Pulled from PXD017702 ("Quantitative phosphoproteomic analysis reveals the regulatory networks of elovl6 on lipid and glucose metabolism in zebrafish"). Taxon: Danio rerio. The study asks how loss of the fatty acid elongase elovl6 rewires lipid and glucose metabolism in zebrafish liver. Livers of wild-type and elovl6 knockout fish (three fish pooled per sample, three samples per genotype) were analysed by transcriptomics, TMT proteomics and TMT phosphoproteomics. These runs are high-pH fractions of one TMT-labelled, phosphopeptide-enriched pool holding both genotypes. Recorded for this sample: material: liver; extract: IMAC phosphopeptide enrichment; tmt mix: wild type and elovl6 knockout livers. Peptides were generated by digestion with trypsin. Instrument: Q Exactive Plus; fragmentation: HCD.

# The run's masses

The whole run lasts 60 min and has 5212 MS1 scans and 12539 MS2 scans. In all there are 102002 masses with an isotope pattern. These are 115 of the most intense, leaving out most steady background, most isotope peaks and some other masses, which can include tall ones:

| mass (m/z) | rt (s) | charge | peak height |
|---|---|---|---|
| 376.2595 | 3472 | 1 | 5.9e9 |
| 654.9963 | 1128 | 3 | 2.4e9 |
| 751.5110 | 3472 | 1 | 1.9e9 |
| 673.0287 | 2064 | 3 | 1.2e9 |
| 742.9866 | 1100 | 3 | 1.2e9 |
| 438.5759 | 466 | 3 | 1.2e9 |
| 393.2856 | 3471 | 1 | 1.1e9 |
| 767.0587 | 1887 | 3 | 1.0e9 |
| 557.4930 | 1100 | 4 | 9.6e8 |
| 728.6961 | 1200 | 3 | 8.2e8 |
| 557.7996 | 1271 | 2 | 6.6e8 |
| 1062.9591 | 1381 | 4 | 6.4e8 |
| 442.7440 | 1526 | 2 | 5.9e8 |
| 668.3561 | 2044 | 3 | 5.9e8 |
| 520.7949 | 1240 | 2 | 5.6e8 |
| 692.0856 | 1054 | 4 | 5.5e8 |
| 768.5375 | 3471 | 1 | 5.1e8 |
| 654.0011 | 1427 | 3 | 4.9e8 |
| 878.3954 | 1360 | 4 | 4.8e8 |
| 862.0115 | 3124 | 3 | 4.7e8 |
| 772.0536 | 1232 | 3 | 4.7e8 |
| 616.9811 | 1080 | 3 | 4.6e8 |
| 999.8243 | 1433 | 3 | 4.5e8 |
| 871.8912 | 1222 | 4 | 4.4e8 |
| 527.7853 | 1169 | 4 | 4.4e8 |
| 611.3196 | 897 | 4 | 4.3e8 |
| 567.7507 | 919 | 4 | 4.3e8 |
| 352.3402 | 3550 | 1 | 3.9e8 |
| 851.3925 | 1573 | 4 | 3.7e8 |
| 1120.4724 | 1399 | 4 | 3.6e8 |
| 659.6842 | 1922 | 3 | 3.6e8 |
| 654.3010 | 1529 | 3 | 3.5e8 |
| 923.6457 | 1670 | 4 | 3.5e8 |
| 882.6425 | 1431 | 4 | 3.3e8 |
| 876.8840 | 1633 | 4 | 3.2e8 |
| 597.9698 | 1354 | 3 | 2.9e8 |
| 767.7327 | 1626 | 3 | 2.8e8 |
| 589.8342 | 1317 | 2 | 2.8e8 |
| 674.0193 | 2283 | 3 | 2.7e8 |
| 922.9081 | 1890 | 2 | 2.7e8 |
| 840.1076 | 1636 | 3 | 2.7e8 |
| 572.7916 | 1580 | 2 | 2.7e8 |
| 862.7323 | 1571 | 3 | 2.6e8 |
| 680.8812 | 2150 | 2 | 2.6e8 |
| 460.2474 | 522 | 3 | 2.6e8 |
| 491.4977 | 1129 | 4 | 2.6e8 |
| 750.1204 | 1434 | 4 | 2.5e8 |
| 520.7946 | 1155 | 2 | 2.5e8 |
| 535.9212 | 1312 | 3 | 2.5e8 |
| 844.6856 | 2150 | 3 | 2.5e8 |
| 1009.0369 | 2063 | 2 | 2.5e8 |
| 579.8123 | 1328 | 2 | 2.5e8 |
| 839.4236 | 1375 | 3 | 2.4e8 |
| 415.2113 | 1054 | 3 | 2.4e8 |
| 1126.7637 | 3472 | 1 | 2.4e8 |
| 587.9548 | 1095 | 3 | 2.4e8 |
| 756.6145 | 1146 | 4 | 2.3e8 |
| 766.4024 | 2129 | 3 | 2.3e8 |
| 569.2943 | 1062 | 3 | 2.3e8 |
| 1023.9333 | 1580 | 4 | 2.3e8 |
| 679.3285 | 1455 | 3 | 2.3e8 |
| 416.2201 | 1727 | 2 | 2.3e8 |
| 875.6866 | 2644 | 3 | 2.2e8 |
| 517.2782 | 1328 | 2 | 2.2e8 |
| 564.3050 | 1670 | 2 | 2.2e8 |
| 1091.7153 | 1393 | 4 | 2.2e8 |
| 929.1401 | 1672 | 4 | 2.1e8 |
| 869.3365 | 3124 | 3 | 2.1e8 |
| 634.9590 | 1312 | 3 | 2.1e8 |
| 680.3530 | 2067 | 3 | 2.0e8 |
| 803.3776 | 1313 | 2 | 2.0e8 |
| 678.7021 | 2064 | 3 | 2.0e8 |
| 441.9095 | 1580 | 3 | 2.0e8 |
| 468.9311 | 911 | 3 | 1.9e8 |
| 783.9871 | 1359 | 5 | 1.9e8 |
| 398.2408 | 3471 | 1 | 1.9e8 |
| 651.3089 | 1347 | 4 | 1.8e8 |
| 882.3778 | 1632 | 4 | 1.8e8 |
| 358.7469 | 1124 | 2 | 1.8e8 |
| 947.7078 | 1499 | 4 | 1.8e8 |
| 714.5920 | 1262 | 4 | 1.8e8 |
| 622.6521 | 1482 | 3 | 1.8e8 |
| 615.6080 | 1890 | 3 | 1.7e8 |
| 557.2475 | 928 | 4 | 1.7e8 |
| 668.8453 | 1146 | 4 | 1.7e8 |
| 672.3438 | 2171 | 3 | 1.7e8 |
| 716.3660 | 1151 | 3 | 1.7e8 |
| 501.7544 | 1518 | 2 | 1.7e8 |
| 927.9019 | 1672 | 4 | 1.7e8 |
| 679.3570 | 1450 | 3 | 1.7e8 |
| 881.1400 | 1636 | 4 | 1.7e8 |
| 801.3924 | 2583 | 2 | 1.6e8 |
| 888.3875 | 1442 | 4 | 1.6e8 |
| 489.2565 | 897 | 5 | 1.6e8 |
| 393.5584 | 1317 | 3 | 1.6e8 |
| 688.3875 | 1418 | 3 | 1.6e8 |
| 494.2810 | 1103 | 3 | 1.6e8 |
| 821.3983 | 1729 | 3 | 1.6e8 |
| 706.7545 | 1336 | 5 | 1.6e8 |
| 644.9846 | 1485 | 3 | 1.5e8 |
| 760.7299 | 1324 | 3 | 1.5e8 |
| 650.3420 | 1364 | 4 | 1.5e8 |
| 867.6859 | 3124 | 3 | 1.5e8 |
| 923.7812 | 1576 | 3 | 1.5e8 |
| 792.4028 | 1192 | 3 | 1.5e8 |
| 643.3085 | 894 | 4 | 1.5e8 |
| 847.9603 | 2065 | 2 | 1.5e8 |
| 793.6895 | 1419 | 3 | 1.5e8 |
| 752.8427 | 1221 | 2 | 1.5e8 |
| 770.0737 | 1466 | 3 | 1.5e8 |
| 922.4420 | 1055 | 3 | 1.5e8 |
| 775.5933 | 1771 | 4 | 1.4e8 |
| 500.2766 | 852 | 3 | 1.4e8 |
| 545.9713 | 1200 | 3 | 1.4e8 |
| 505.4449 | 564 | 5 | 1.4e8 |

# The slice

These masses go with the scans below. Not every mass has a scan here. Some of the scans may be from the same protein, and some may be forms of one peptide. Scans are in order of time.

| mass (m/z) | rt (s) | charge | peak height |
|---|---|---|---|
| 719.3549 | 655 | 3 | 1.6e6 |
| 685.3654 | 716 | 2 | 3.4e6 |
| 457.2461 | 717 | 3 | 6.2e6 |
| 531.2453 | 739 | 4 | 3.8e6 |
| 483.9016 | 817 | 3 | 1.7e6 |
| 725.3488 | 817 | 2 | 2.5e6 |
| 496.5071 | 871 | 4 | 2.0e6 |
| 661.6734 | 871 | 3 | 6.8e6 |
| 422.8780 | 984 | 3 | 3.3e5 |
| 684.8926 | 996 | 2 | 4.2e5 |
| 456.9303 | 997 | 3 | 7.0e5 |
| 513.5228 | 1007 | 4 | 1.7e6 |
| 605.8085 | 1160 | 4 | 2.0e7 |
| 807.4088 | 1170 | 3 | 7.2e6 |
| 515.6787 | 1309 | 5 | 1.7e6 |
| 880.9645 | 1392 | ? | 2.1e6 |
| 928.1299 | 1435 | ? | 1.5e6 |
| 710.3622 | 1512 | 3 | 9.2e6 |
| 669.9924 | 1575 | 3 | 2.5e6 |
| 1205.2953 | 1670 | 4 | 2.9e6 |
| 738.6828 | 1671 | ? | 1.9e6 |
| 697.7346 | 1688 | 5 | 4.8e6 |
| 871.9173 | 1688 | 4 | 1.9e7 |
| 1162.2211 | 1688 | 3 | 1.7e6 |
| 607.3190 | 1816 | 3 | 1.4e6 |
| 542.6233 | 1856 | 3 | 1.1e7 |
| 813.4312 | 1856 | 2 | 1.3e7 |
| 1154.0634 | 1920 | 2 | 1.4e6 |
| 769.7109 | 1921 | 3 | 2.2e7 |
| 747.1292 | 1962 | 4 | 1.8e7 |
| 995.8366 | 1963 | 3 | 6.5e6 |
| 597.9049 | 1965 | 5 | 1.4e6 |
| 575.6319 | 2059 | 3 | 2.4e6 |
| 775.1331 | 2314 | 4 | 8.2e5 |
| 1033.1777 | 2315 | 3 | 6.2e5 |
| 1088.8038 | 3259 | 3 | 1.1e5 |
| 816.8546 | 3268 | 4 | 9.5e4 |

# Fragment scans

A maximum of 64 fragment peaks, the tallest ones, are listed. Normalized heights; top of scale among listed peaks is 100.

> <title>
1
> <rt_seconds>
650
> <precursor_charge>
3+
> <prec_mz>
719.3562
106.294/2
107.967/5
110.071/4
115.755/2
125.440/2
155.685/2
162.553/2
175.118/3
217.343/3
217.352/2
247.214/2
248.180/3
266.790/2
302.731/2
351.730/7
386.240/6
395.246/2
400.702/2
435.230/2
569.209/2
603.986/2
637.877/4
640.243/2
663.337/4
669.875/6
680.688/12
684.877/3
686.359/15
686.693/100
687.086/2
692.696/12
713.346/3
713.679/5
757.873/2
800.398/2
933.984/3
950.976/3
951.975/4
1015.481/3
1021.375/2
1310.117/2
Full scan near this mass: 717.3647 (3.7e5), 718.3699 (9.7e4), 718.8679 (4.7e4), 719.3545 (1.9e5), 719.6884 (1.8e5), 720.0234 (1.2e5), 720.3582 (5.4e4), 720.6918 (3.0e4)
ID: (tmt)-K(tmt)DS(ph)QGSSQHSVSSQR
Estimated confidence: likely, 70%
Lower-ranked matches: (tmt)-K(tmt)DSQGS(ph)SQHSVSSQR (long shot, 20%)
From: Membrane-associated guanylate kinase, WW and PDZ domain-containing protein 1 (magi1b, A0A8M2B284)
Identified fragments (first sequence):
mz,ion
110.071,imm H
175.118,y1
351.730,b2++
386.240,b3-H3PO4++
400.702,y7++
435.230,b3++
663.337,y6
686.693,prec-H3PO4+++
713.346,prec-H2O+++
713.679,prec-NH3+++
800.398,y7
1015.481,y9

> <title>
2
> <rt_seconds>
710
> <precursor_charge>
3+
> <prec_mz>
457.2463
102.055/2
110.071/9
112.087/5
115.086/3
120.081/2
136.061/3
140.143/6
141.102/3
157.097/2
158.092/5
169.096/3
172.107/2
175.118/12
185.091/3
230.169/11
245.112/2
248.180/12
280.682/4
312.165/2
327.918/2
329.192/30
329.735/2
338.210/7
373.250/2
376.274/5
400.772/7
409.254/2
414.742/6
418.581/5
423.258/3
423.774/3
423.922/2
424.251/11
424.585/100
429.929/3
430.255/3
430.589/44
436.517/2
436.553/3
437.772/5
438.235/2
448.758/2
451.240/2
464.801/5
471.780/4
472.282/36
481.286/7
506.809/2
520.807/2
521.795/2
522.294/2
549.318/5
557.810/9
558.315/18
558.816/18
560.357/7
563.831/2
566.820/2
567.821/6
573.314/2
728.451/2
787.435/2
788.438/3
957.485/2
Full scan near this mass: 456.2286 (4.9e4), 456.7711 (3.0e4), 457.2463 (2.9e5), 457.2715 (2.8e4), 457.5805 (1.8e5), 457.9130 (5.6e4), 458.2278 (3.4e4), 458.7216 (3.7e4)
ID: (tmt)-AK(tmt)SES(ph)PGR
Estimated confidence: near certain, 98%
From: Zinc finger and BTB domain-containing 37 (zbtb37, Q1LV62)
Identified fragments:
mz,ion
102.055,imm E
112.087,imm R-NH3
158.092,y1-NH3
175.118,y1
230.169,cleaved tag
312.165,y3-NH3
329.192,y3
329.735,b2++
373.250,b3++
424.585,prec-H3PO4+++
437.772,b4++
451.240,prec-H2O+++
472.282,b5-H3PO4++
520.807,b6-H3PO4++
549.318,b7-H3PO4++

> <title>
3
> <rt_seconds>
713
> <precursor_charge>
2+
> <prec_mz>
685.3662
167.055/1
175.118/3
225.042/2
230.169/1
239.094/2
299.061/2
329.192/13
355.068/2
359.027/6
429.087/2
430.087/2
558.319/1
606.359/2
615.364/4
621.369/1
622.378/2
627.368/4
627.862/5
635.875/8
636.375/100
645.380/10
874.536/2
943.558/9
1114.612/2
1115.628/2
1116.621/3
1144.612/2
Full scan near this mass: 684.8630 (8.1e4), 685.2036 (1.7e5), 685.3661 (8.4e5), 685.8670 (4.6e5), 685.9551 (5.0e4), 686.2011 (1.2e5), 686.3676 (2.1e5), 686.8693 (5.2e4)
ID: (tmt)-AK(tmt)SES(ph)PGR
Estimated confidence: very likely, 90%
From: Zinc finger and BTB domain-containing 37 (zbtb37, Q1LV62)
Identified fragments:
mz,ion
175.118,y1
230.169,cleaved tag
329.192,y3
636.375,prec-H3PO4++
874.536,b4
943.558,b5-H3PO4

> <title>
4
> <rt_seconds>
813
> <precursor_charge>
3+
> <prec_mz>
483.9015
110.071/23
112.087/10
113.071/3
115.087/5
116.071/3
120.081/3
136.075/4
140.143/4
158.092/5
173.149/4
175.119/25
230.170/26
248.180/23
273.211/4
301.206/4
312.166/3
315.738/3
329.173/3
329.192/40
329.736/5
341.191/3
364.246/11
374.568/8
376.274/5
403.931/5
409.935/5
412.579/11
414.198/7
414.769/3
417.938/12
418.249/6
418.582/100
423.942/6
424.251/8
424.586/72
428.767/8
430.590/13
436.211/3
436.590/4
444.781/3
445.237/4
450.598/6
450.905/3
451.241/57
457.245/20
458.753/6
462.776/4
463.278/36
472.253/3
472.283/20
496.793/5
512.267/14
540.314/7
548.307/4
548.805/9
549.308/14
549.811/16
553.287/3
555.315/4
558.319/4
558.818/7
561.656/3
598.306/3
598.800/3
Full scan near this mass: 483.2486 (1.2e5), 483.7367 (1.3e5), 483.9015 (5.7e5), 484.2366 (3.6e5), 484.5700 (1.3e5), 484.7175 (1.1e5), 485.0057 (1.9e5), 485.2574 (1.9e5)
Relative to scan 2, this peptide measures about 79.97 Da heavier. Recurring here: that scan's b2++, y1 and y3.
ID: (tmt)-AK(tmt)S(ph)ES(ph)PGR
Estimated confidence: near certain, 99%
From: Zinc finger and BTB domain-containing 37 (zbtb37, Q1LV62)
Identified fragments:
mz,ion
112.087,imm R-NH3
158.092,y1-NH3
175.119,y1
230.170,cleaved tag
273.211,a1
301.206,b1
312.166,y3-NH3
329.192,y3
329.736,b2++
364.246,b3-H3PO4++
428.767,b4-H3PO4++
451.241,prec-H3PO4+++
512.267,b5-H3PO4++

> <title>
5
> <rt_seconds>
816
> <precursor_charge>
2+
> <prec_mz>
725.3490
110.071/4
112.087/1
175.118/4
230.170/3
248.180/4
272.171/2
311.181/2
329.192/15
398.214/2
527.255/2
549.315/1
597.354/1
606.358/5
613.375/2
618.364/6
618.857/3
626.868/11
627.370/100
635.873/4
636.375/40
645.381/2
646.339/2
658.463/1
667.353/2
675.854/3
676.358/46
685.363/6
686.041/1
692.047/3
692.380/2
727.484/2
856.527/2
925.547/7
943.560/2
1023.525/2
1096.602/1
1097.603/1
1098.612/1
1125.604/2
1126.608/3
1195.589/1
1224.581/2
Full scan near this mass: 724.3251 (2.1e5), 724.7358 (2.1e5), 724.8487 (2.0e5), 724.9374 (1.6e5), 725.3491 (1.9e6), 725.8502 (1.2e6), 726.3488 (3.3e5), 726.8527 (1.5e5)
ID: (tmt)-AK(tmt)S(ph)ES(ph)PGR
Estimated confidence: near certain, 99%
From: Zinc finger and BTB domain-containing 37 (zbtb37, Q1LV62)
Identified fragments:
mz,ion
112.087,imm R-NH3
175.118,y1
230.170,cleaved tag
311.181,y3-H2O
329.192,y3
398.214,y4-H3PO4
527.255,y5-H3PO4
658.463,b2
676.358,prec-H3PO4++
727.484,b3-H3PO4
856.527,b4-H3PO4
1023.525,b5-H3PO4

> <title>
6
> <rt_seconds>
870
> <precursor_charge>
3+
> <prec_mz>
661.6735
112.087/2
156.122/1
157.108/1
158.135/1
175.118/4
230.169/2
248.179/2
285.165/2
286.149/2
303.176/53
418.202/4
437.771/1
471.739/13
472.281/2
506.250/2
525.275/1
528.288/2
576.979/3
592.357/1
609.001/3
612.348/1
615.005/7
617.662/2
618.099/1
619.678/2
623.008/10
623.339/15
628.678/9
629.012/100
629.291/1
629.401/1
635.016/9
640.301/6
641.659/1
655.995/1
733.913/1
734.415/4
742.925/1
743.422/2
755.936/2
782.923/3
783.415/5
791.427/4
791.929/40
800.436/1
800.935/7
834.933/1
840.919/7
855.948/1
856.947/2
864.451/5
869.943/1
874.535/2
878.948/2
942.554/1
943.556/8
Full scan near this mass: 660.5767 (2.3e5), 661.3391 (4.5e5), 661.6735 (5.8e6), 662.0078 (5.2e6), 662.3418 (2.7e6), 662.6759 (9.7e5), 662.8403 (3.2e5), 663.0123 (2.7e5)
ID: (tmt)-AK(tmt)SES(ph)PGRVDDQR
Estimated confidence: very likely, 90%
From: Zinc finger and BTB domain-containing 37 (zbtb37, Q1LV62)
Identified fragments:
mz,ion
112.087,imm R-NH3
157.108,y1-H2O
175.118,y1
230.169,cleaved tag
285.165,y2-H2O
286.149,y2-NH3
303.176,y2
418.202,y3
437.771,b4++
471.739,y8++
472.281,b5-H3PO4++
506.250,y9-H3PO4++
525.275,int. PGRVD
629.012,prec-H3PO4+++
640.301,int. PGRVDD
655.995,prec-NH3+++
734.415,b10-H3PO4++
791.929,b11-H3PO4++
840.919,b11++
874.535,b4
943.556,b5-H3PO4

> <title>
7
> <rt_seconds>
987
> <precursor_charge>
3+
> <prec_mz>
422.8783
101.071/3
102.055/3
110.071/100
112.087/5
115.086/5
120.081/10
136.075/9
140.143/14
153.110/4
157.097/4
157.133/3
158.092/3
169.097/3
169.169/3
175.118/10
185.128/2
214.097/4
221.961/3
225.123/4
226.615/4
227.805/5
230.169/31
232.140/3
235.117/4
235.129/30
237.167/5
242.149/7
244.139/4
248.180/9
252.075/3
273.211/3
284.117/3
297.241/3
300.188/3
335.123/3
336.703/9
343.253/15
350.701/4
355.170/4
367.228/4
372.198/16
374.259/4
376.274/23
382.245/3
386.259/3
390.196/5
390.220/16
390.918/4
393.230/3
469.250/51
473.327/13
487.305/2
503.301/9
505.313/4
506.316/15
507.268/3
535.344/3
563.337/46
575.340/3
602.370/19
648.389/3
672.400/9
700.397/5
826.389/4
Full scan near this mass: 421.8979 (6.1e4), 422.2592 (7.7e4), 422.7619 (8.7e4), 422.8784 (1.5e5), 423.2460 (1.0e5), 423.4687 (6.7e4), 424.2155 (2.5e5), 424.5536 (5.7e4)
ID: (tmt)-LYGHPQS(ph)R
Estimated confidence: near certain, 99%
From: Zona occludens protein 1 (tjp1a, A0A8M2BG85)
Identified fragments:
mz,ion
101.071,imm Q
110.071,imm H
112.087,imm R-NH3
136.075,imm Y
158.092,y1-NH3
175.118,y1
230.169,cleaved tag
235.117,int. HP
235.129,y4-H3PO4++
244.139,y2-H3PO4
284.117,y4++
343.253,b1
350.701,b4++
372.198,y3-H3PO4
390.220,prec-H3PO4+++
469.250,y4-H3PO4
506.316,b2
535.344,a3
563.337,b3
672.400,a4
700.397,b4
826.389,y7-H3PO4

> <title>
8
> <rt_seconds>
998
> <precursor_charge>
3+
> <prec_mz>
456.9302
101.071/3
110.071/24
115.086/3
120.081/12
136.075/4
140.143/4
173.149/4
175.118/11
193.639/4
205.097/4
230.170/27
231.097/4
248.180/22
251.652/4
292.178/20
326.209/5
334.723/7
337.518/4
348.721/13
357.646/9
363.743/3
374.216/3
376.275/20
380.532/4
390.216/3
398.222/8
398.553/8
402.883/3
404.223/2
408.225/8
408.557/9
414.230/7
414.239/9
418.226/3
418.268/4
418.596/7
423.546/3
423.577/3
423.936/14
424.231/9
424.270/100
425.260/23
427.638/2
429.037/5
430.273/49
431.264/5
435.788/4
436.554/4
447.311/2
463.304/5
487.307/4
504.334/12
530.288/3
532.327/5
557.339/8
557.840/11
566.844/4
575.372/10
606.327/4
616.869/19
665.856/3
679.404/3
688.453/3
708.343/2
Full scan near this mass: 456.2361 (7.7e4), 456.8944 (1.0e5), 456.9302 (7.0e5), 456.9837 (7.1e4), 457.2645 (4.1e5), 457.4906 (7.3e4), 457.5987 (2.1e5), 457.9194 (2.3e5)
ID: (tmt)-RQS(ph)LAQK(tmt)
Estimated confidence: near certain, 99%
From: Si:ch211-160o17.2 (si:ch211-160o17.2, A0ACD6B5I1)
Identified fragments:
mz,ion
101.071,imm Q
193.639,b1++
230.170,cleaved tag
292.178,b3-H3PO4++
348.721,b4-H3PO4++
376.275,y1
424.270,prec-H3PO4+++
487.307,y2-NH3
504.334,y2
575.372,y3
688.453,y4

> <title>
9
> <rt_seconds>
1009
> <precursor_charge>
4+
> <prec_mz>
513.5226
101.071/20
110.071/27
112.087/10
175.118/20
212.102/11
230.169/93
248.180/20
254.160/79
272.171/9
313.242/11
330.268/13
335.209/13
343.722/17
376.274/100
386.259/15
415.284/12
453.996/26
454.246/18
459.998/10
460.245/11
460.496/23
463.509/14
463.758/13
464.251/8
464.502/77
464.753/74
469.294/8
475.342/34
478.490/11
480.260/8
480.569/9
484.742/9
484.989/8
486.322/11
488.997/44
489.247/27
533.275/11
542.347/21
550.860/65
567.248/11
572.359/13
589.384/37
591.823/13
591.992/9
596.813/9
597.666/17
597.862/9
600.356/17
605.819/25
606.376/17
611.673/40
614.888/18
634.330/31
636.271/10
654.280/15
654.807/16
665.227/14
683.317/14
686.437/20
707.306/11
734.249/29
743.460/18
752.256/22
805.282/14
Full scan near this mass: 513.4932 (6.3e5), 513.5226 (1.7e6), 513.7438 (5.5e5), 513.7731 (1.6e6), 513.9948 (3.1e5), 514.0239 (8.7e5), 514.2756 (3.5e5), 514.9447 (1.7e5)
ID: (tmt)-TQLPDGREK(tmt)S(ph)EPR
Estimated confidence: long shot, 30%
Lower-ranked matches: other (likely, 70%)
From: Zona occludens protein 1 (tjp1a, A0A8M2BG85), if the peptide is right
Identified fragments:
mz,ion
101.071,imm Q
112.087,imm R-NH3
175.118,y1
230.169,cleaved tag
254.160,y2-H2O
272.171,y2
572.359,b3
683.317,y9-NH3++

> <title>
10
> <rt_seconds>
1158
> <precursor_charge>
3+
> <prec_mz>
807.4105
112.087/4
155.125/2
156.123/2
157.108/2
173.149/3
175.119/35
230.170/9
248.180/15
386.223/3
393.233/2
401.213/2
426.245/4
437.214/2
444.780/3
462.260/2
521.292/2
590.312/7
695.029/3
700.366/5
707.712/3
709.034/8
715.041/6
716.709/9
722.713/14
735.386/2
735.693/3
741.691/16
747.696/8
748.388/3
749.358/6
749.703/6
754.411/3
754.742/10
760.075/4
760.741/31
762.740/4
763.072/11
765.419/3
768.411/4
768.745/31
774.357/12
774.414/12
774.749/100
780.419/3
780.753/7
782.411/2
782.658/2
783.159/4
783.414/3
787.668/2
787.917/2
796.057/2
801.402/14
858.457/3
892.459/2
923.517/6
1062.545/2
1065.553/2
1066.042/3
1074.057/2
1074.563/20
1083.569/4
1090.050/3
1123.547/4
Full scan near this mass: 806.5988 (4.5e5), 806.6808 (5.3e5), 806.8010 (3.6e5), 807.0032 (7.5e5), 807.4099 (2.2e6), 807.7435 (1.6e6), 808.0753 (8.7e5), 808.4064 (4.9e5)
ID: (tmt)-YQS(ph)PSRRPTDK(tmt)EFDR
Estimated confidence: very likely, 90%
Lower-ranked matches: (tmt)-YQSPS(ph)RRPTDK(tmt)EFDR (long shot, 5%)
From: Membrane-associated guanylate kinase, WW and PDZ domain-containing protein 1 (magi1b, A0A8M2B284)
Identified fragments (first sequence):
mz,ion
112.087,imm R-NH3
157.108,y1-H2O
175.119,y1
230.170,cleaved tag
393.233,b1
437.214,y3
462.260,y5++
521.292,b2
590.312,b3-H3PO4
700.366,b10-H3PO4++
749.358,b10++
774.749,prec-H3PO4+++
801.402,prec-H2O+++
858.457,y12-NH3++
923.517,y5
1066.042,b13++
1074.563,b14-H3PO4++
1123.547,b14++

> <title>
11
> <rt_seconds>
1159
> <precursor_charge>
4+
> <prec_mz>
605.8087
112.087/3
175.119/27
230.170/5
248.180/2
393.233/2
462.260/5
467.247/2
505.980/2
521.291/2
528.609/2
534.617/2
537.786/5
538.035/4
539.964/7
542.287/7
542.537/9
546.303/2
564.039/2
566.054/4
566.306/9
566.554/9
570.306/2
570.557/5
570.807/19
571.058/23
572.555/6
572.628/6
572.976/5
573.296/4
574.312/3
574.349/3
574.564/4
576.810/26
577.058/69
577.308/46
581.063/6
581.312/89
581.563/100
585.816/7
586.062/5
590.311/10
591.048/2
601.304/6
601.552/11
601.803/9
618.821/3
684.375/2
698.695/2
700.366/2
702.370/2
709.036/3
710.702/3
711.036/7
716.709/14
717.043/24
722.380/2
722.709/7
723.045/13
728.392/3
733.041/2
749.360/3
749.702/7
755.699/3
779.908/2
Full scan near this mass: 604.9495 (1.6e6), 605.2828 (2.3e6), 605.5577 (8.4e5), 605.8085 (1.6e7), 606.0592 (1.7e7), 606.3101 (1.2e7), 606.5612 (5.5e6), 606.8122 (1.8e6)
Same neutral mass as scan 10, at another charge and at about the same time. Recurring here: that scan's b1, b2, b10++, y1 and y5++.
ID: (tmt)-YQS(ph)PSRRPTDK(tmt)EFDR
Estimated confidence: very likely, 95%
Lower-ranked matches: (tmt)-YQSPS(ph)RRPTDK(tmt)EFDR (long shot, 5%)
From: Membrane-associated guanylate kinase, WW and PDZ domain-containing protein 1 (magi1b, A0A8M2B284)
Identified fragments (first sequence):
mz,ion
112.087,imm R-NH3
175.119,y1
230.170,cleaved tag
393.233,b1
462.260,y5++
521.291,b2
570.306,y7++
581.312,prec-H3PO4++++
581.563,prec-H3PO4++++ 13C
590.311,b3-H3PO4
601.304,prec-H2O++++
601.552,prec-NH3++++
601.803,prec-NH3++++ 13C
618.821,y8++
700.366,b10-H3PO4++
711.036,b13+++
749.360,b10++

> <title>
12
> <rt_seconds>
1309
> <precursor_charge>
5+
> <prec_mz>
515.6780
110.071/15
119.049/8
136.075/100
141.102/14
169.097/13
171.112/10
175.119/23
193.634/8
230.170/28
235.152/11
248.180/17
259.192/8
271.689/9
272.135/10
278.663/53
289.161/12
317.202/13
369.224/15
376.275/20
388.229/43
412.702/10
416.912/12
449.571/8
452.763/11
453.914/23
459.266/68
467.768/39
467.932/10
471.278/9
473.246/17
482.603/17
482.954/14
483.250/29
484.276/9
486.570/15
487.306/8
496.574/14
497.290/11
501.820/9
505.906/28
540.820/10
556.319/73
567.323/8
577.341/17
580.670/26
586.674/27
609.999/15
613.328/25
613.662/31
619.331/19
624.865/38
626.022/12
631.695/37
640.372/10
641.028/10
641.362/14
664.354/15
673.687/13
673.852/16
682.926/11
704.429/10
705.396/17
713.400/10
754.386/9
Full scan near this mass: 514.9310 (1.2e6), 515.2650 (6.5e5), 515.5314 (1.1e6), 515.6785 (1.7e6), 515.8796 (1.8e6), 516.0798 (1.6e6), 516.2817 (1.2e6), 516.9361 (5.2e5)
ID: (tmt)-RRS(ph)DTLQVHRPLSYPAVNR
Estimated confidence: likely, 80%
Lower-ranked matches: other (long shot, 20%)
From: Dedicator of cytokinesis protein 4 (dock4b, A0A8M2BC62), if the peptide is right
Identified fragments:
mz,ion
110.071,imm H
136.075,imm Y
175.119,y1
230.170,cleaved tag
271.689,b2++
272.135,y2-NH3
278.663,y5++
289.161,y2
388.229,y3
412.702,b4++
459.266,y4
556.319,y5
619.331,b13+++
673.687,b14+++

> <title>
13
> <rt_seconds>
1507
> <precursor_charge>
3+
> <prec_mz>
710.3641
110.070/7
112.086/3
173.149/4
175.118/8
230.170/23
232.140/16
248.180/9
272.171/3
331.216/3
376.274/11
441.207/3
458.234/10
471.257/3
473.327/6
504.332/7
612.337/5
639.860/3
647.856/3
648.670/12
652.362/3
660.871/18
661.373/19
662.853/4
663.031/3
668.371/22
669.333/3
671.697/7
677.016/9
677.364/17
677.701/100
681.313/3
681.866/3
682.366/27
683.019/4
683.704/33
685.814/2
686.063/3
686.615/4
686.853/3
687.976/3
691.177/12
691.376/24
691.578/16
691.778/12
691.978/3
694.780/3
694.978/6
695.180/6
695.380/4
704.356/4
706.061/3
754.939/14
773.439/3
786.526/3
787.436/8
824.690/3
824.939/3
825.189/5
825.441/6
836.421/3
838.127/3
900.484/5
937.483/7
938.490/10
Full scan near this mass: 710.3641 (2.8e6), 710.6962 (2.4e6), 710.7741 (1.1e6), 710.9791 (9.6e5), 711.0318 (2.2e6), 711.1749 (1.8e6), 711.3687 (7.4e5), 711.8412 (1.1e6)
ID: (tmt)-TTSSMEK(tmt)AS(ph)PLPEGR
Estimated confidence: near certain, 99%
From: C2 domain-containing protein 5 (c2cd5, A0A8M9PQ20)
Identified fragments:
mz,ion
112.086,imm R-NH3
175.118,y1
230.170,cleaved tag
232.140,y2
331.216,b1
441.207,y4-NH3
458.234,y4
612.337,b7++
647.856,b8++
668.371,y6
677.701,prec-H3PO4+++
682.366,b9-H3PO4++
704.356,prec-H2O+++
787.436,b11-H3PO4++
836.421,b11++
900.484,b13-H3PO4++

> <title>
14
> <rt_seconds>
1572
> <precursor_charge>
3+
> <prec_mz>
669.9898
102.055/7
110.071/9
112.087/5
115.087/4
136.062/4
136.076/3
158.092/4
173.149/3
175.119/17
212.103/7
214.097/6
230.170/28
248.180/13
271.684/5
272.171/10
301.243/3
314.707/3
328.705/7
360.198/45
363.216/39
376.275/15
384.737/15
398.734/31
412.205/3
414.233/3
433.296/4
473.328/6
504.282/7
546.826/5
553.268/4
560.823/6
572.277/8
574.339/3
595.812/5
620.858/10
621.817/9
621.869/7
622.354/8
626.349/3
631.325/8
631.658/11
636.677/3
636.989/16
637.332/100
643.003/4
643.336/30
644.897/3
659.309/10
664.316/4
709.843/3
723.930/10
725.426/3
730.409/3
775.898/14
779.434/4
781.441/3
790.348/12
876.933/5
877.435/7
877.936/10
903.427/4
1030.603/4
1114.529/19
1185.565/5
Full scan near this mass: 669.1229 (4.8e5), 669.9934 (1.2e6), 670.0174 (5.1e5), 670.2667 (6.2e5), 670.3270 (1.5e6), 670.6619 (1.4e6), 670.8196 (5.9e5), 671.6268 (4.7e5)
ID: (tmt)-VGRNS(ph)APNIMSPDGGAR
Estimated confidence: near certain, 99%
From: Dedicator of cytokinesis protein 4 (dock4b, A0A8M2BC62)
Identified fragments:
mz,ion
112.087,imm R-NH3
158.092,y1-NH3
175.119,y1
212.103,int. PN
230.170,cleaved tag
271.684,b3++
301.243,a1
328.705,b4++
360.198,y4
363.216,b5-H3PO4++
398.734,b6-H3PO4++
412.205,b5++
504.282,b8-H3PO4++
553.268,b8++
560.823,b9-H3PO4++
572.277,y6
626.349,b10-H3PO4++
637.332,prec-H3PO4+++
659.309,y7
664.316,prec-NH3+++
709.843,b11-H2O++
725.426,b5-H3PO4
775.898,b13-H3PO4++
790.348,y8
903.427,y9
1114.529,y11
1185.565,y12

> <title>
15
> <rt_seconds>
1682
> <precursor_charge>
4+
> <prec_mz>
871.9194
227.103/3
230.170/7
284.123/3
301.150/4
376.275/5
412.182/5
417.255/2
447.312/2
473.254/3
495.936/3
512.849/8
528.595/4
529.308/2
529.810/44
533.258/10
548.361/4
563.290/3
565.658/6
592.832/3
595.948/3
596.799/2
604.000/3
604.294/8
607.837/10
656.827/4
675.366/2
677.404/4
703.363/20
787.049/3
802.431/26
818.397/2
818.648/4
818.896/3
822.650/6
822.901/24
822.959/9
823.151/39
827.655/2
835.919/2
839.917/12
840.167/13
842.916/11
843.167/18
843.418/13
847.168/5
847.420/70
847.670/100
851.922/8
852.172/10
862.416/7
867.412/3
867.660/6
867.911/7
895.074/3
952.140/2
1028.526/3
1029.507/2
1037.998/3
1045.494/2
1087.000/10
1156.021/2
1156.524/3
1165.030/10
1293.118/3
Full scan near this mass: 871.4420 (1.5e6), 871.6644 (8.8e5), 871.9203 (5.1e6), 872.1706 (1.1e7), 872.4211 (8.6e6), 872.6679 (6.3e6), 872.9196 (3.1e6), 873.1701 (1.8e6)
ID: (tmt)-GMDAVVPEGQVGSQDSDRDSS(ph)PQRETAK(tmt)
Estimated confidence: very likely, 90%
Lower-ranked matches: (tmt)-GMDAVVPEGQVGSQDSDRDS(ph)SPQRETAK(tmt) (long shot, 10%)
From: Lariat debranching enzyme (dbr1, Q7T3E4)
Identified fragments (first sequence):
mz,ion
227.103,int. PE
230.170,cleaved tag
284.123,int. PEG
376.275,y1
412.182,int. PEGQ
417.255,y5++
447.312,y2
528.595,y11+++
529.810,y7++
533.258,b3
548.361,y3
595.948,y13+++
604.294,b4
607.837,y9-H3PO4++
656.827,y9++
675.366,a5
677.404,y4
703.363,b5
802.431,b6
847.420,prec-H3PO4++++
847.670,prec-H3PO4++++ 13C
867.412,prec-H2O++++
867.660,prec-NH3++++
867.911,prec-NH3++++ 13C
895.074,y22+++
1028.526,b8
1037.998,y17-H3PO4++
1087.000,b19++
1165.030,b21-H3PO4++
1293.118,y22-H3PO4++

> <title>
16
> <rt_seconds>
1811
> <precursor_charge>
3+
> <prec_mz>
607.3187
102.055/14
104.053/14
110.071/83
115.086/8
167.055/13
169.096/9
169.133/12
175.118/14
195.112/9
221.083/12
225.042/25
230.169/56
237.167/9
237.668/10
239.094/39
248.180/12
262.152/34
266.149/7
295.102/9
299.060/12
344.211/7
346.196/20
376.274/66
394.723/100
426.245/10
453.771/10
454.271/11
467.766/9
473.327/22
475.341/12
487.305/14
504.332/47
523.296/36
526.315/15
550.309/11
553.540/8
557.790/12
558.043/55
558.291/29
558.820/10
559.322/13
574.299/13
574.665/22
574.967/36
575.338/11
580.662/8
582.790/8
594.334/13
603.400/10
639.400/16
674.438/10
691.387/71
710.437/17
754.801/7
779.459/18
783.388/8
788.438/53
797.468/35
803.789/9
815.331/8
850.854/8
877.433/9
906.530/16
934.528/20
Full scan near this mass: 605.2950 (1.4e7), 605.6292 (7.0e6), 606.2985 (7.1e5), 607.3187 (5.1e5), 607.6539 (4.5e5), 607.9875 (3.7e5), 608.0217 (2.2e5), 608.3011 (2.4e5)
ID: (tmt)-NLS(ph)LASHPPAPPPGR
Estimated confidence: near certain, 99%
From: WAS/WASL-interacting protein family member 1 (wipf1b, A0AC58JTK7)
Identified fragments:
mz,ion
110.071,imm H
169.096,int. PA
175.118,y1
195.112,int. PP
230.169,cleaved tag
262.152,y5++
266.149,int. PPA
344.211,b1
346.196,y7++
394.723,y8++
426.245,y4
467.766,b7-H3PO4++
523.296,y5
526.315,b3-H3PO4
594.334,y6
639.400,b4-H3PO4
691.387,y7
710.437,b5-H3PO4
788.438,y8
797.468,b6-H3PO4
877.433,b6-H2O
934.528,b7-H3PO4

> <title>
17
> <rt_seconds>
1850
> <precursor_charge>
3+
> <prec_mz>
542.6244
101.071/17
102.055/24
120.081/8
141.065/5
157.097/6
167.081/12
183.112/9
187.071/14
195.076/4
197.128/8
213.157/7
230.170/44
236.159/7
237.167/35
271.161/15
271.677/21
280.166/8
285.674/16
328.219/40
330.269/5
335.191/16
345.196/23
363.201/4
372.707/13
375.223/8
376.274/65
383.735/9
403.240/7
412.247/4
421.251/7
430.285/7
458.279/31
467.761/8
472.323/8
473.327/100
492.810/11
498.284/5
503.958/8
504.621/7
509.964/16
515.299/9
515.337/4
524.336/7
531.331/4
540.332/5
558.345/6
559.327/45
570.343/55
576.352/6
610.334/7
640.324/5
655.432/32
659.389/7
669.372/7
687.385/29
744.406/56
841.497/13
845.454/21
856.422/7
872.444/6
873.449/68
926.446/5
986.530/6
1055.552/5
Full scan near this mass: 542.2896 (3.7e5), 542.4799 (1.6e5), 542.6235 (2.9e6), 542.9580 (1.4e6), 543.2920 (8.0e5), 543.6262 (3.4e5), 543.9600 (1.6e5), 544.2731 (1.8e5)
ID: (tmt)-DLTQGEIS(ph)PK(tmt)
Estimated confidence: near certain, 99%
From: Zona occludens protein 1 (tjp1a, A0A8M2BG85)
Identified fragments:
mz,ion
101.071,imm Q
102.055,imm E
187.071,int. GE
230.170,cleaved tag
237.167,y2++
271.677,y3-H3PO4++
328.219,y4-H3PO4++
345.196,b1
376.274,y1
421.251,y6-H3PO4++
430.285,a2
458.279,b2
473.327,y2
509.964,prec-H3PO4+++
531.331,a3
559.327,b3
640.324,y3
655.432,y4-H3PO4
659.389,a4
669.372,b4-H2O
687.385,b4
744.406,b5
841.497,y6-H3PO4
845.454,a6
856.422,b6-NH3
873.449,b6
986.530,b7
1055.552,b8-H3PO4

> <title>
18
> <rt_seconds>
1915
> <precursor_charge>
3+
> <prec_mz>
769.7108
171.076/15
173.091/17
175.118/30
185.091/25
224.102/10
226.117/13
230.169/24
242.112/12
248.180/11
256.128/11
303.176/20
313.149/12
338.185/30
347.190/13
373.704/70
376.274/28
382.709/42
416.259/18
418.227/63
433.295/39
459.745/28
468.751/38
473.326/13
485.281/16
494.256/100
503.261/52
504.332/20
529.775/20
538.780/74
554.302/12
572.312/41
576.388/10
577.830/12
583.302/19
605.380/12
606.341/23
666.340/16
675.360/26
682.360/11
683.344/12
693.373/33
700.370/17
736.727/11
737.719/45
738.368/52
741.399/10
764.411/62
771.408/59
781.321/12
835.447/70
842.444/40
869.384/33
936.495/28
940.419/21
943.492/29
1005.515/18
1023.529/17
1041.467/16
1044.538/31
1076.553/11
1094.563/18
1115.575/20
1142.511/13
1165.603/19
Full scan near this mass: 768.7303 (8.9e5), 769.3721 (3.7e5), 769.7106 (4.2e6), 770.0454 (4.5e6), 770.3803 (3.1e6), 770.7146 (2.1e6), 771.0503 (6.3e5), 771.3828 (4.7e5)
ID: (tmt)-TFQSAATSAATTAAQSS(ph)LQR
Estimated confidence: very likely, 95%
From: Secretory carrier-associated membrane protein (scamp2, Q7ZV08)
Identified fragments:
mz,ion
173.091,int. AT
175.118,y1
230.169,cleaved tag
303.176,y2
416.259,y3
485.281,y4-H3PO4
572.312,y5-H3PO4
606.341,b3
675.360,b4-H2O
693.373,b4
700.370,y6-H3PO4
764.411,b5
771.408,y7-H3PO4
781.321,y6-NH3
835.447,b6
842.444,y8-H3PO4
869.384,y7
936.495,b7
940.419,y8
943.492,y9-H3PO4
1005.515,b8-H2O
1023.529,b8
1041.467,y9
1044.538,y10-H3PO4
1076.553,b9-H2O
1094.563,b9
1115.575,y11-H3PO4
1142.511,y10
1165.603,b10

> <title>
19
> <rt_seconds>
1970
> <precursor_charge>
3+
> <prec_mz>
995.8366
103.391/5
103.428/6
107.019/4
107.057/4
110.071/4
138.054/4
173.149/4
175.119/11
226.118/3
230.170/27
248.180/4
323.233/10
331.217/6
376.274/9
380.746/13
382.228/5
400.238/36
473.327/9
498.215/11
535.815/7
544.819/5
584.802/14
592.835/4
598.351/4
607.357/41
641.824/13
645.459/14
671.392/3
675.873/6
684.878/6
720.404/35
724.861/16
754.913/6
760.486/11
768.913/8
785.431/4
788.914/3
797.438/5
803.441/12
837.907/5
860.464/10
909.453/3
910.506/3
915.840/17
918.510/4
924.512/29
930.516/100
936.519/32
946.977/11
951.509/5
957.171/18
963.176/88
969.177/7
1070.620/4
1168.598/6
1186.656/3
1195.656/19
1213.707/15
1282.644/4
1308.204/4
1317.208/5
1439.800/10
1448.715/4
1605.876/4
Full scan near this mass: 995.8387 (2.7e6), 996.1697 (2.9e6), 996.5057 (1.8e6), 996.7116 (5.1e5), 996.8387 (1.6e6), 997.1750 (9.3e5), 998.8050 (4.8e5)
ID: (tmt)-TS(ph)PTK(tmt)DNPS(ph)PEPQLDDIK(tmt)R
Estimated confidence: near certain, 99%
From: ELL-associated factor 1 (eaf1, Q6IQD2)
Identified fragments:
mz,ion
175.119,y1
226.118,int. PQ
230.170,cleaved tag
323.233,y3++
331.217,b1
380.746,y4++
400.238,b2-H3PO4
498.215,b2
535.815,b6-H3PO4++
584.802,b6++
592.835,b7-H3PO4++
607.357,y8++
641.824,b7++
645.459,y3
671.392,int. PTK(tmt)D
720.404,y10++
724.861,b9-H3PO4++
754.913,y11-H3PO4++
760.486,y4
785.431,int. PTK(tmt)DN
803.441,y12-H3PO4++
837.907,b11-H3PO4++
860.464,y13-H3PO4++
909.453,y13++
963.176,prec-H3PO4+++
1070.620,b6-H3PO4
1168.598,b6
1195.656,y17-H3PO4++
1213.707,y8
1282.644,b7
1439.800,y10
1448.715,b9-H3PO4
1605.876,y12-H3PO4

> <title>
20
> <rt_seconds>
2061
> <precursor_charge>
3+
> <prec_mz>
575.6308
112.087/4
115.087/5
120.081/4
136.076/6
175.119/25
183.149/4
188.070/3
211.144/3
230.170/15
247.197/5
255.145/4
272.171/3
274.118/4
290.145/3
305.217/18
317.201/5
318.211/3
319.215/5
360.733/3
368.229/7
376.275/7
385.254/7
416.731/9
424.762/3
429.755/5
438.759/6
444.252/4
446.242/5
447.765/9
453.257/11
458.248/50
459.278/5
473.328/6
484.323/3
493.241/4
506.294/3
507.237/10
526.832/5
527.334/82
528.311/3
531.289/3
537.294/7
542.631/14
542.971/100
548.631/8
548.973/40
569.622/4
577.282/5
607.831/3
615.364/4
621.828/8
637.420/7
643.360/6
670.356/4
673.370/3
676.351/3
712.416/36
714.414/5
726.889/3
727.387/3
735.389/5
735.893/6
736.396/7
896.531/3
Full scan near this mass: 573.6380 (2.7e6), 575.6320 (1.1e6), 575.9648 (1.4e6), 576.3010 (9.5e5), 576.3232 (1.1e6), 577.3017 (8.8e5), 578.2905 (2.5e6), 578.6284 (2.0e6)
ID: (tmt)-SEMVRT(ph)PMVPLR
Estimated confidence: near certain, 99%
From: Carnitine O-acetyltransferase (crata, Q642H6)
Identified fragments:
mz,ion
112.087,imm R-NH3
175.119,y1
183.149,int. PL-CO
211.144,int. PL
230.170,cleaved tag
317.201,b1
368.229,y3-NH3
385.254,y3
416.731,b5++
446.242,b2
458.248,b6-H3PO4++
484.323,y4
507.237,b6++
542.971,prec-H3PO4+++
569.622,prec-H2O+++
577.282,b3
615.364,y5
621.828,b9-H3PO4++
670.356,b10-H3PO4++
676.351,b4
712.416,y6

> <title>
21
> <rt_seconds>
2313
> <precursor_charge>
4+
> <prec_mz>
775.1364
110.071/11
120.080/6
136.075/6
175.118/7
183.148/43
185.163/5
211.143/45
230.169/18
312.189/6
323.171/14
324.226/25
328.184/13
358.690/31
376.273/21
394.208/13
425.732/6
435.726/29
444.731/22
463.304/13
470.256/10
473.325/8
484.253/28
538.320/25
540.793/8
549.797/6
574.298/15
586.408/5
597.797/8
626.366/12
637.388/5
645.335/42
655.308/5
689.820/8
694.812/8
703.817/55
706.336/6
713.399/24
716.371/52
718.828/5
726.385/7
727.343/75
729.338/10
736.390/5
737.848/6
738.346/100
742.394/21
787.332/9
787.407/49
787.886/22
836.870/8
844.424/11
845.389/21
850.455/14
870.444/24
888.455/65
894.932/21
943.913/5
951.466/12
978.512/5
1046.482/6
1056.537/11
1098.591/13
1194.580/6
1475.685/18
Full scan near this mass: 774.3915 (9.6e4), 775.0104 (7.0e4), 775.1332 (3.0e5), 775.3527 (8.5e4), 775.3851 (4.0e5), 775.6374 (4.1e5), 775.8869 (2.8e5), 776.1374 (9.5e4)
ID: (tmt)-GSEAAAATPIIVDVPS(ph)DSEQHSYSK(tmt)
Estimated confidence: near certain, 99%
From: Zbtb2b protein (zbtb2b, Q6GMI4)
Identified fragments:
mz,ion
110.071,imm H
136.075,imm Y
183.148,int. PI-CO
211.143,int. PI
230.169,cleaved tag
312.189,int. TPI
324.226,int. PII
328.184,int. IVD
376.273,y1
425.732,y5++
463.304,y2
538.320,int. PIIVD
574.298,b4
597.797,y8++
626.366,y3
637.388,int. PIIVDV
645.335,b5
655.308,y9++
689.820,y10-H3PO4++
713.399,y4
716.371,b6
738.346,y11-H3PO4++
787.332,y11++
787.407,b7
787.886,y12-H3PO4++
836.870,y12++
845.389,y13-H3PO4++
850.455,y5
870.444,b8-H2O
888.455,b8
894.932,y14-H3PO4++
943.913,y14++
951.466,y15-H3PO4++
978.512,y6
1056.537,y17-H3PO4++
1098.591,b10
1194.580,y8
1475.685,y11-H3PO4

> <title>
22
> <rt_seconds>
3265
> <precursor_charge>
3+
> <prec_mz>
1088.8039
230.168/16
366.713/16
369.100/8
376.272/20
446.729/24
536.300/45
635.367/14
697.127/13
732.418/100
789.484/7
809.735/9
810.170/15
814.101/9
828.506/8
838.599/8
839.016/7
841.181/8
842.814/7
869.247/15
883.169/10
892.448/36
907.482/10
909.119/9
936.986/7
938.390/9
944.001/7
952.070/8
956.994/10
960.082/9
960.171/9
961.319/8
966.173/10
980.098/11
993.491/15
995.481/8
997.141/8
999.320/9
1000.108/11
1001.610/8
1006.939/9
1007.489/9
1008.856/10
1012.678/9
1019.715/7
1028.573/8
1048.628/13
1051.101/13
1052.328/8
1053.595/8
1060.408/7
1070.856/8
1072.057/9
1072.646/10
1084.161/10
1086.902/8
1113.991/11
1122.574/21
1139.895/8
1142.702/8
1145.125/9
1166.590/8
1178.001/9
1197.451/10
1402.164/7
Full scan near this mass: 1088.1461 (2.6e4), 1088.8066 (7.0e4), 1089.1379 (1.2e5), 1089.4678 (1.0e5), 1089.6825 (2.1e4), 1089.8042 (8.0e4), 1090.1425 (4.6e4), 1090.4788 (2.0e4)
ID: (ac)-ADS(ph)S(ph)DDDITDRPPLLETDLTC(cam)PVC(cam)K(tmt)
Estimated confidence: very likely, 90%
From: Tripartite motif containing 35-28 (trim35-28, A7MBU2)
Identified fragments:
mz,ion
230.168,cleaved tag
366.713,y4++
376.272,y1
446.729,y5++
536.300,y2
635.367,y3
732.418,y4
810.170,b7-H3PO4
892.448,y5
993.491,y6
1051.101,y24+++
1122.574,y17++

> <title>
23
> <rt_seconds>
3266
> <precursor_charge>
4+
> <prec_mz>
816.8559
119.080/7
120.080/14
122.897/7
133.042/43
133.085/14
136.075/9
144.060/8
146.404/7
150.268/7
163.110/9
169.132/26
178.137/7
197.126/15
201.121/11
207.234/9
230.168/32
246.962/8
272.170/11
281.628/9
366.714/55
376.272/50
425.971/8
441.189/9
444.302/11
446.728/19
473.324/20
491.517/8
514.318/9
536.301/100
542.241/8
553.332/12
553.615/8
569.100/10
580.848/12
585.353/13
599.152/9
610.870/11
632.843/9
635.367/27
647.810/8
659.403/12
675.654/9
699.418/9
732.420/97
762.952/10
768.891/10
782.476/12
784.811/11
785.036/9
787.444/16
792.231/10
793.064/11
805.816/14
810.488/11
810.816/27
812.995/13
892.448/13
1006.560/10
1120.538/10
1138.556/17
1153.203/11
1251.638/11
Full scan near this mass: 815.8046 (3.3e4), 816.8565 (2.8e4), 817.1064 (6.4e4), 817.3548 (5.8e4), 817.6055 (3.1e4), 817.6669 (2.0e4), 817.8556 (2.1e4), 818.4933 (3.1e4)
ID: (ac)-ADS(ph)SDDDITDRPPLLET(ph)DLTC(cam)PVC(cam)K(tmt)
Estimated confidence: long shot, 20%
Lower-ranked matches: (ac)-ADS(ph)S(ph)DDDITDRPPLLETDLTC(cam)PVC(cam)K(tmt) (long shot, 20%); (ac)-ADSS(ph)DDDITDRPPLLET(ph)DLTC(cam)PVC(cam)K(tmt) (long shot, 20%); (ac)-ADS(ph)SDDDIT(ph)DRPPLLETDLTC(cam)PVC(cam)K(tmt) (long shot, 5%); other (long shot, 35%)
From: Tripartite motif containing 35-28 (trim35-28, A7MBU2), if the peptide is right
Identified fragments (first sequence):
mz,ion
133.042,imm C(cam)
230.168,cleaved tag
366.714,y4++
376.272,y1
446.728,y5++
536.301,y2
635.367,y3
732.420,y4
810.816,b14++
892.448,y5

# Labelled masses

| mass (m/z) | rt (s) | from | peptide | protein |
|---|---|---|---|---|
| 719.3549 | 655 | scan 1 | (tmt)-K(tmt)DS(ph)QGSSQHSVSSQR (site uncertain) | magi1b |
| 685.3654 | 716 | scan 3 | (tmt)-AK(tmt)SES(ph)PGR | zbtb37 |
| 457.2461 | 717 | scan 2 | (tmt)-AK(tmt)SES(ph)PGR | zbtb37 |
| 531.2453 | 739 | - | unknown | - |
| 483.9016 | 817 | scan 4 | (tmt)-AK(tmt)S(ph)ES(ph)PGR | zbtb37 |
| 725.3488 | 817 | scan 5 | (tmt)-AK(tmt)S(ph)ES(ph)PGR | zbtb37 |
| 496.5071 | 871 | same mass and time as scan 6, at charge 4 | (tmt)-AK(tmt)SES(ph)PGRVDDQR | zbtb37 |
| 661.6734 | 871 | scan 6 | (tmt)-AK(tmt)SES(ph)PGRVDDQR | zbtb37 |
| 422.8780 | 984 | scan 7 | (tmt)-LYGHPQS(ph)R | tjp1a |
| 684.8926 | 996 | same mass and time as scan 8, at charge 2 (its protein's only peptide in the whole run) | (tmt)-RQS(ph)LAQK(tmt) | si:ch211-160o17.2 (rests on one peptide) |
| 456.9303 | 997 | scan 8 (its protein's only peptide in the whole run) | (tmt)-RQS(ph)LAQK(tmt) | si:ch211-160o17.2 (rests on one peptide) |
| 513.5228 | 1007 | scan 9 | (tmt)-TQLPDGREK(tmt)S(ph)EPR (only a guess) | tjp1a, if the peptide is right |
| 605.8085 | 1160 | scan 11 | (tmt)-YQS(ph)PSRRPTDK(tmt)EFDR (site uncertain) | magi1b |
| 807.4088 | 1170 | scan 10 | (tmt)-YQS(ph)PSRRPTDK(tmt)EFDR (site uncertain) | magi1b |
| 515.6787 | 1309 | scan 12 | (tmt)-RRS(ph)DTLQVHRPLSYPAVNR (uncertain) | dock4b, if the peptide is right |
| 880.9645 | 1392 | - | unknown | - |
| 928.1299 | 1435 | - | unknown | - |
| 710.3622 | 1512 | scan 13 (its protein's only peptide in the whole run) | (tmt)-TTSSMEK(tmt)AS(ph)PLPEGR | c2cd5 (rests on one peptide) |
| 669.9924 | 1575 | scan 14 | (tmt)-VGRNS(ph)APNIMSPDGGAR | dock4b |
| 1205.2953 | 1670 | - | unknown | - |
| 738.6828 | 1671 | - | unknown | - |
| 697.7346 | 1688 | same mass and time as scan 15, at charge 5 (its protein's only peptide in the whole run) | (tmt)-GMDAVVPEGQVGSQDSDRDSS(ph)PQRETAK(tmt) (site uncertain) | dbr1 (rests on one peptide) |
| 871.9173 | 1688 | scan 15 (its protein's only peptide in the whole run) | (tmt)-GMDAVVPEGQVGSQDSDRDSS(ph)PQRETAK(tmt) (site uncertain) | dbr1 (rests on one peptide) |
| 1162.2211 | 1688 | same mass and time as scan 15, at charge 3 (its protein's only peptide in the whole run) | (tmt)-GMDAVVPEGQVGSQDSDRDSS(ph)PQRETAK(tmt) (site uncertain) | dbr1 (rests on one peptide) |
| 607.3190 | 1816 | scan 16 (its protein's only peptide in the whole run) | (tmt)-NLS(ph)LASHPPAPPPGR | wipf1b (rests on one peptide) |
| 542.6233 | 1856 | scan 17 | (tmt)-DLTQGEIS(ph)PK(tmt) | tjp1a |
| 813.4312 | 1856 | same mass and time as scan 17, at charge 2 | (tmt)-DLTQGEIS(ph)PK(tmt) | tjp1a |
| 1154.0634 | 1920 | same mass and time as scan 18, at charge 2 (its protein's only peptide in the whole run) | (tmt)-TFQSAATSAATTAAQSS(ph)LQR | scamp2 (rests on one peptide) |
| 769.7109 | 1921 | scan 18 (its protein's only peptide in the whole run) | (tmt)-TFQSAATSAATTAAQSS(ph)LQR | scamp2 (rests on one peptide) |
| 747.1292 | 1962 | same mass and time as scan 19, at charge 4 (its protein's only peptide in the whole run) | (tmt)-TS(ph)PTK(tmt)DNPS(ph)PEPQLDDIK(tmt)R | eaf1 (rests on one peptide) |
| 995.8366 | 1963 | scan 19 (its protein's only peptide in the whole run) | (tmt)-TS(ph)PTK(tmt)DNPS(ph)PEPQLDDIK(tmt)R | eaf1 (rests on one peptide) |
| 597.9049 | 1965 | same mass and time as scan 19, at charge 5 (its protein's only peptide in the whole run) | (tmt)-TS(ph)PTK(tmt)DNPS(ph)PEPQLDDIK(tmt)R | eaf1 (rests on one peptide) |
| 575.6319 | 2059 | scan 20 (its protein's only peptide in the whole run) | (tmt)-SEMVRT(ph)PMVPLR | crata (rests on one peptide) |
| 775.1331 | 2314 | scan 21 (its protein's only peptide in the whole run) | (tmt)-GSEAAAATPIIVDVPS(ph)DSEQHSYSK(tmt) | zbtb2b (rests on one peptide) |
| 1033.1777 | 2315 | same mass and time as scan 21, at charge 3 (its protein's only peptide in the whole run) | (tmt)-GSEAAAATPIIVDVPS(ph)DSEQHSYSK(tmt) | zbtb2b (rests on one peptide) |
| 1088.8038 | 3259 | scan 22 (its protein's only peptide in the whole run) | (ac)-ADS(ph)S(ph)DDDITDRPPLLETDLTC(cam)PVC(cam)K(tmt) | trim35-28 (rests on one peptide) |
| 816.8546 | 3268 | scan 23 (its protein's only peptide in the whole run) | (ac)-ADS(ph)SDDDITDRPPLLET(ph)DLTC(cam)PVC(cam)K(tmt) (only a guess) | trim35-28, if the peptide is right (rests on one peptide) |

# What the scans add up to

- Scans 1, 10 and 11: 2 peptides of Membrane-associated guanylate kinase, WW and PDZ domain-containing protein 1 (magi1b, A0A8M2B284). These scans cover residues 743-757 and 1438-1452 of its 1625 residues.
- Scans 2, 3, 4, 5 and 6: 2 peptides of Zinc finger and BTB domain-containing 37 (zbtb37, Q1LV62). These scans cover residues 331-343 of its 521 residues.
- Scans 7 and 17: 2 peptides of Zona occludens protein 1 (tjp1a, A0A8M2BG85). These scans cover residues 1035-1044 and 1164-1171 of its 1722 residues. Scan 9 may belong here too.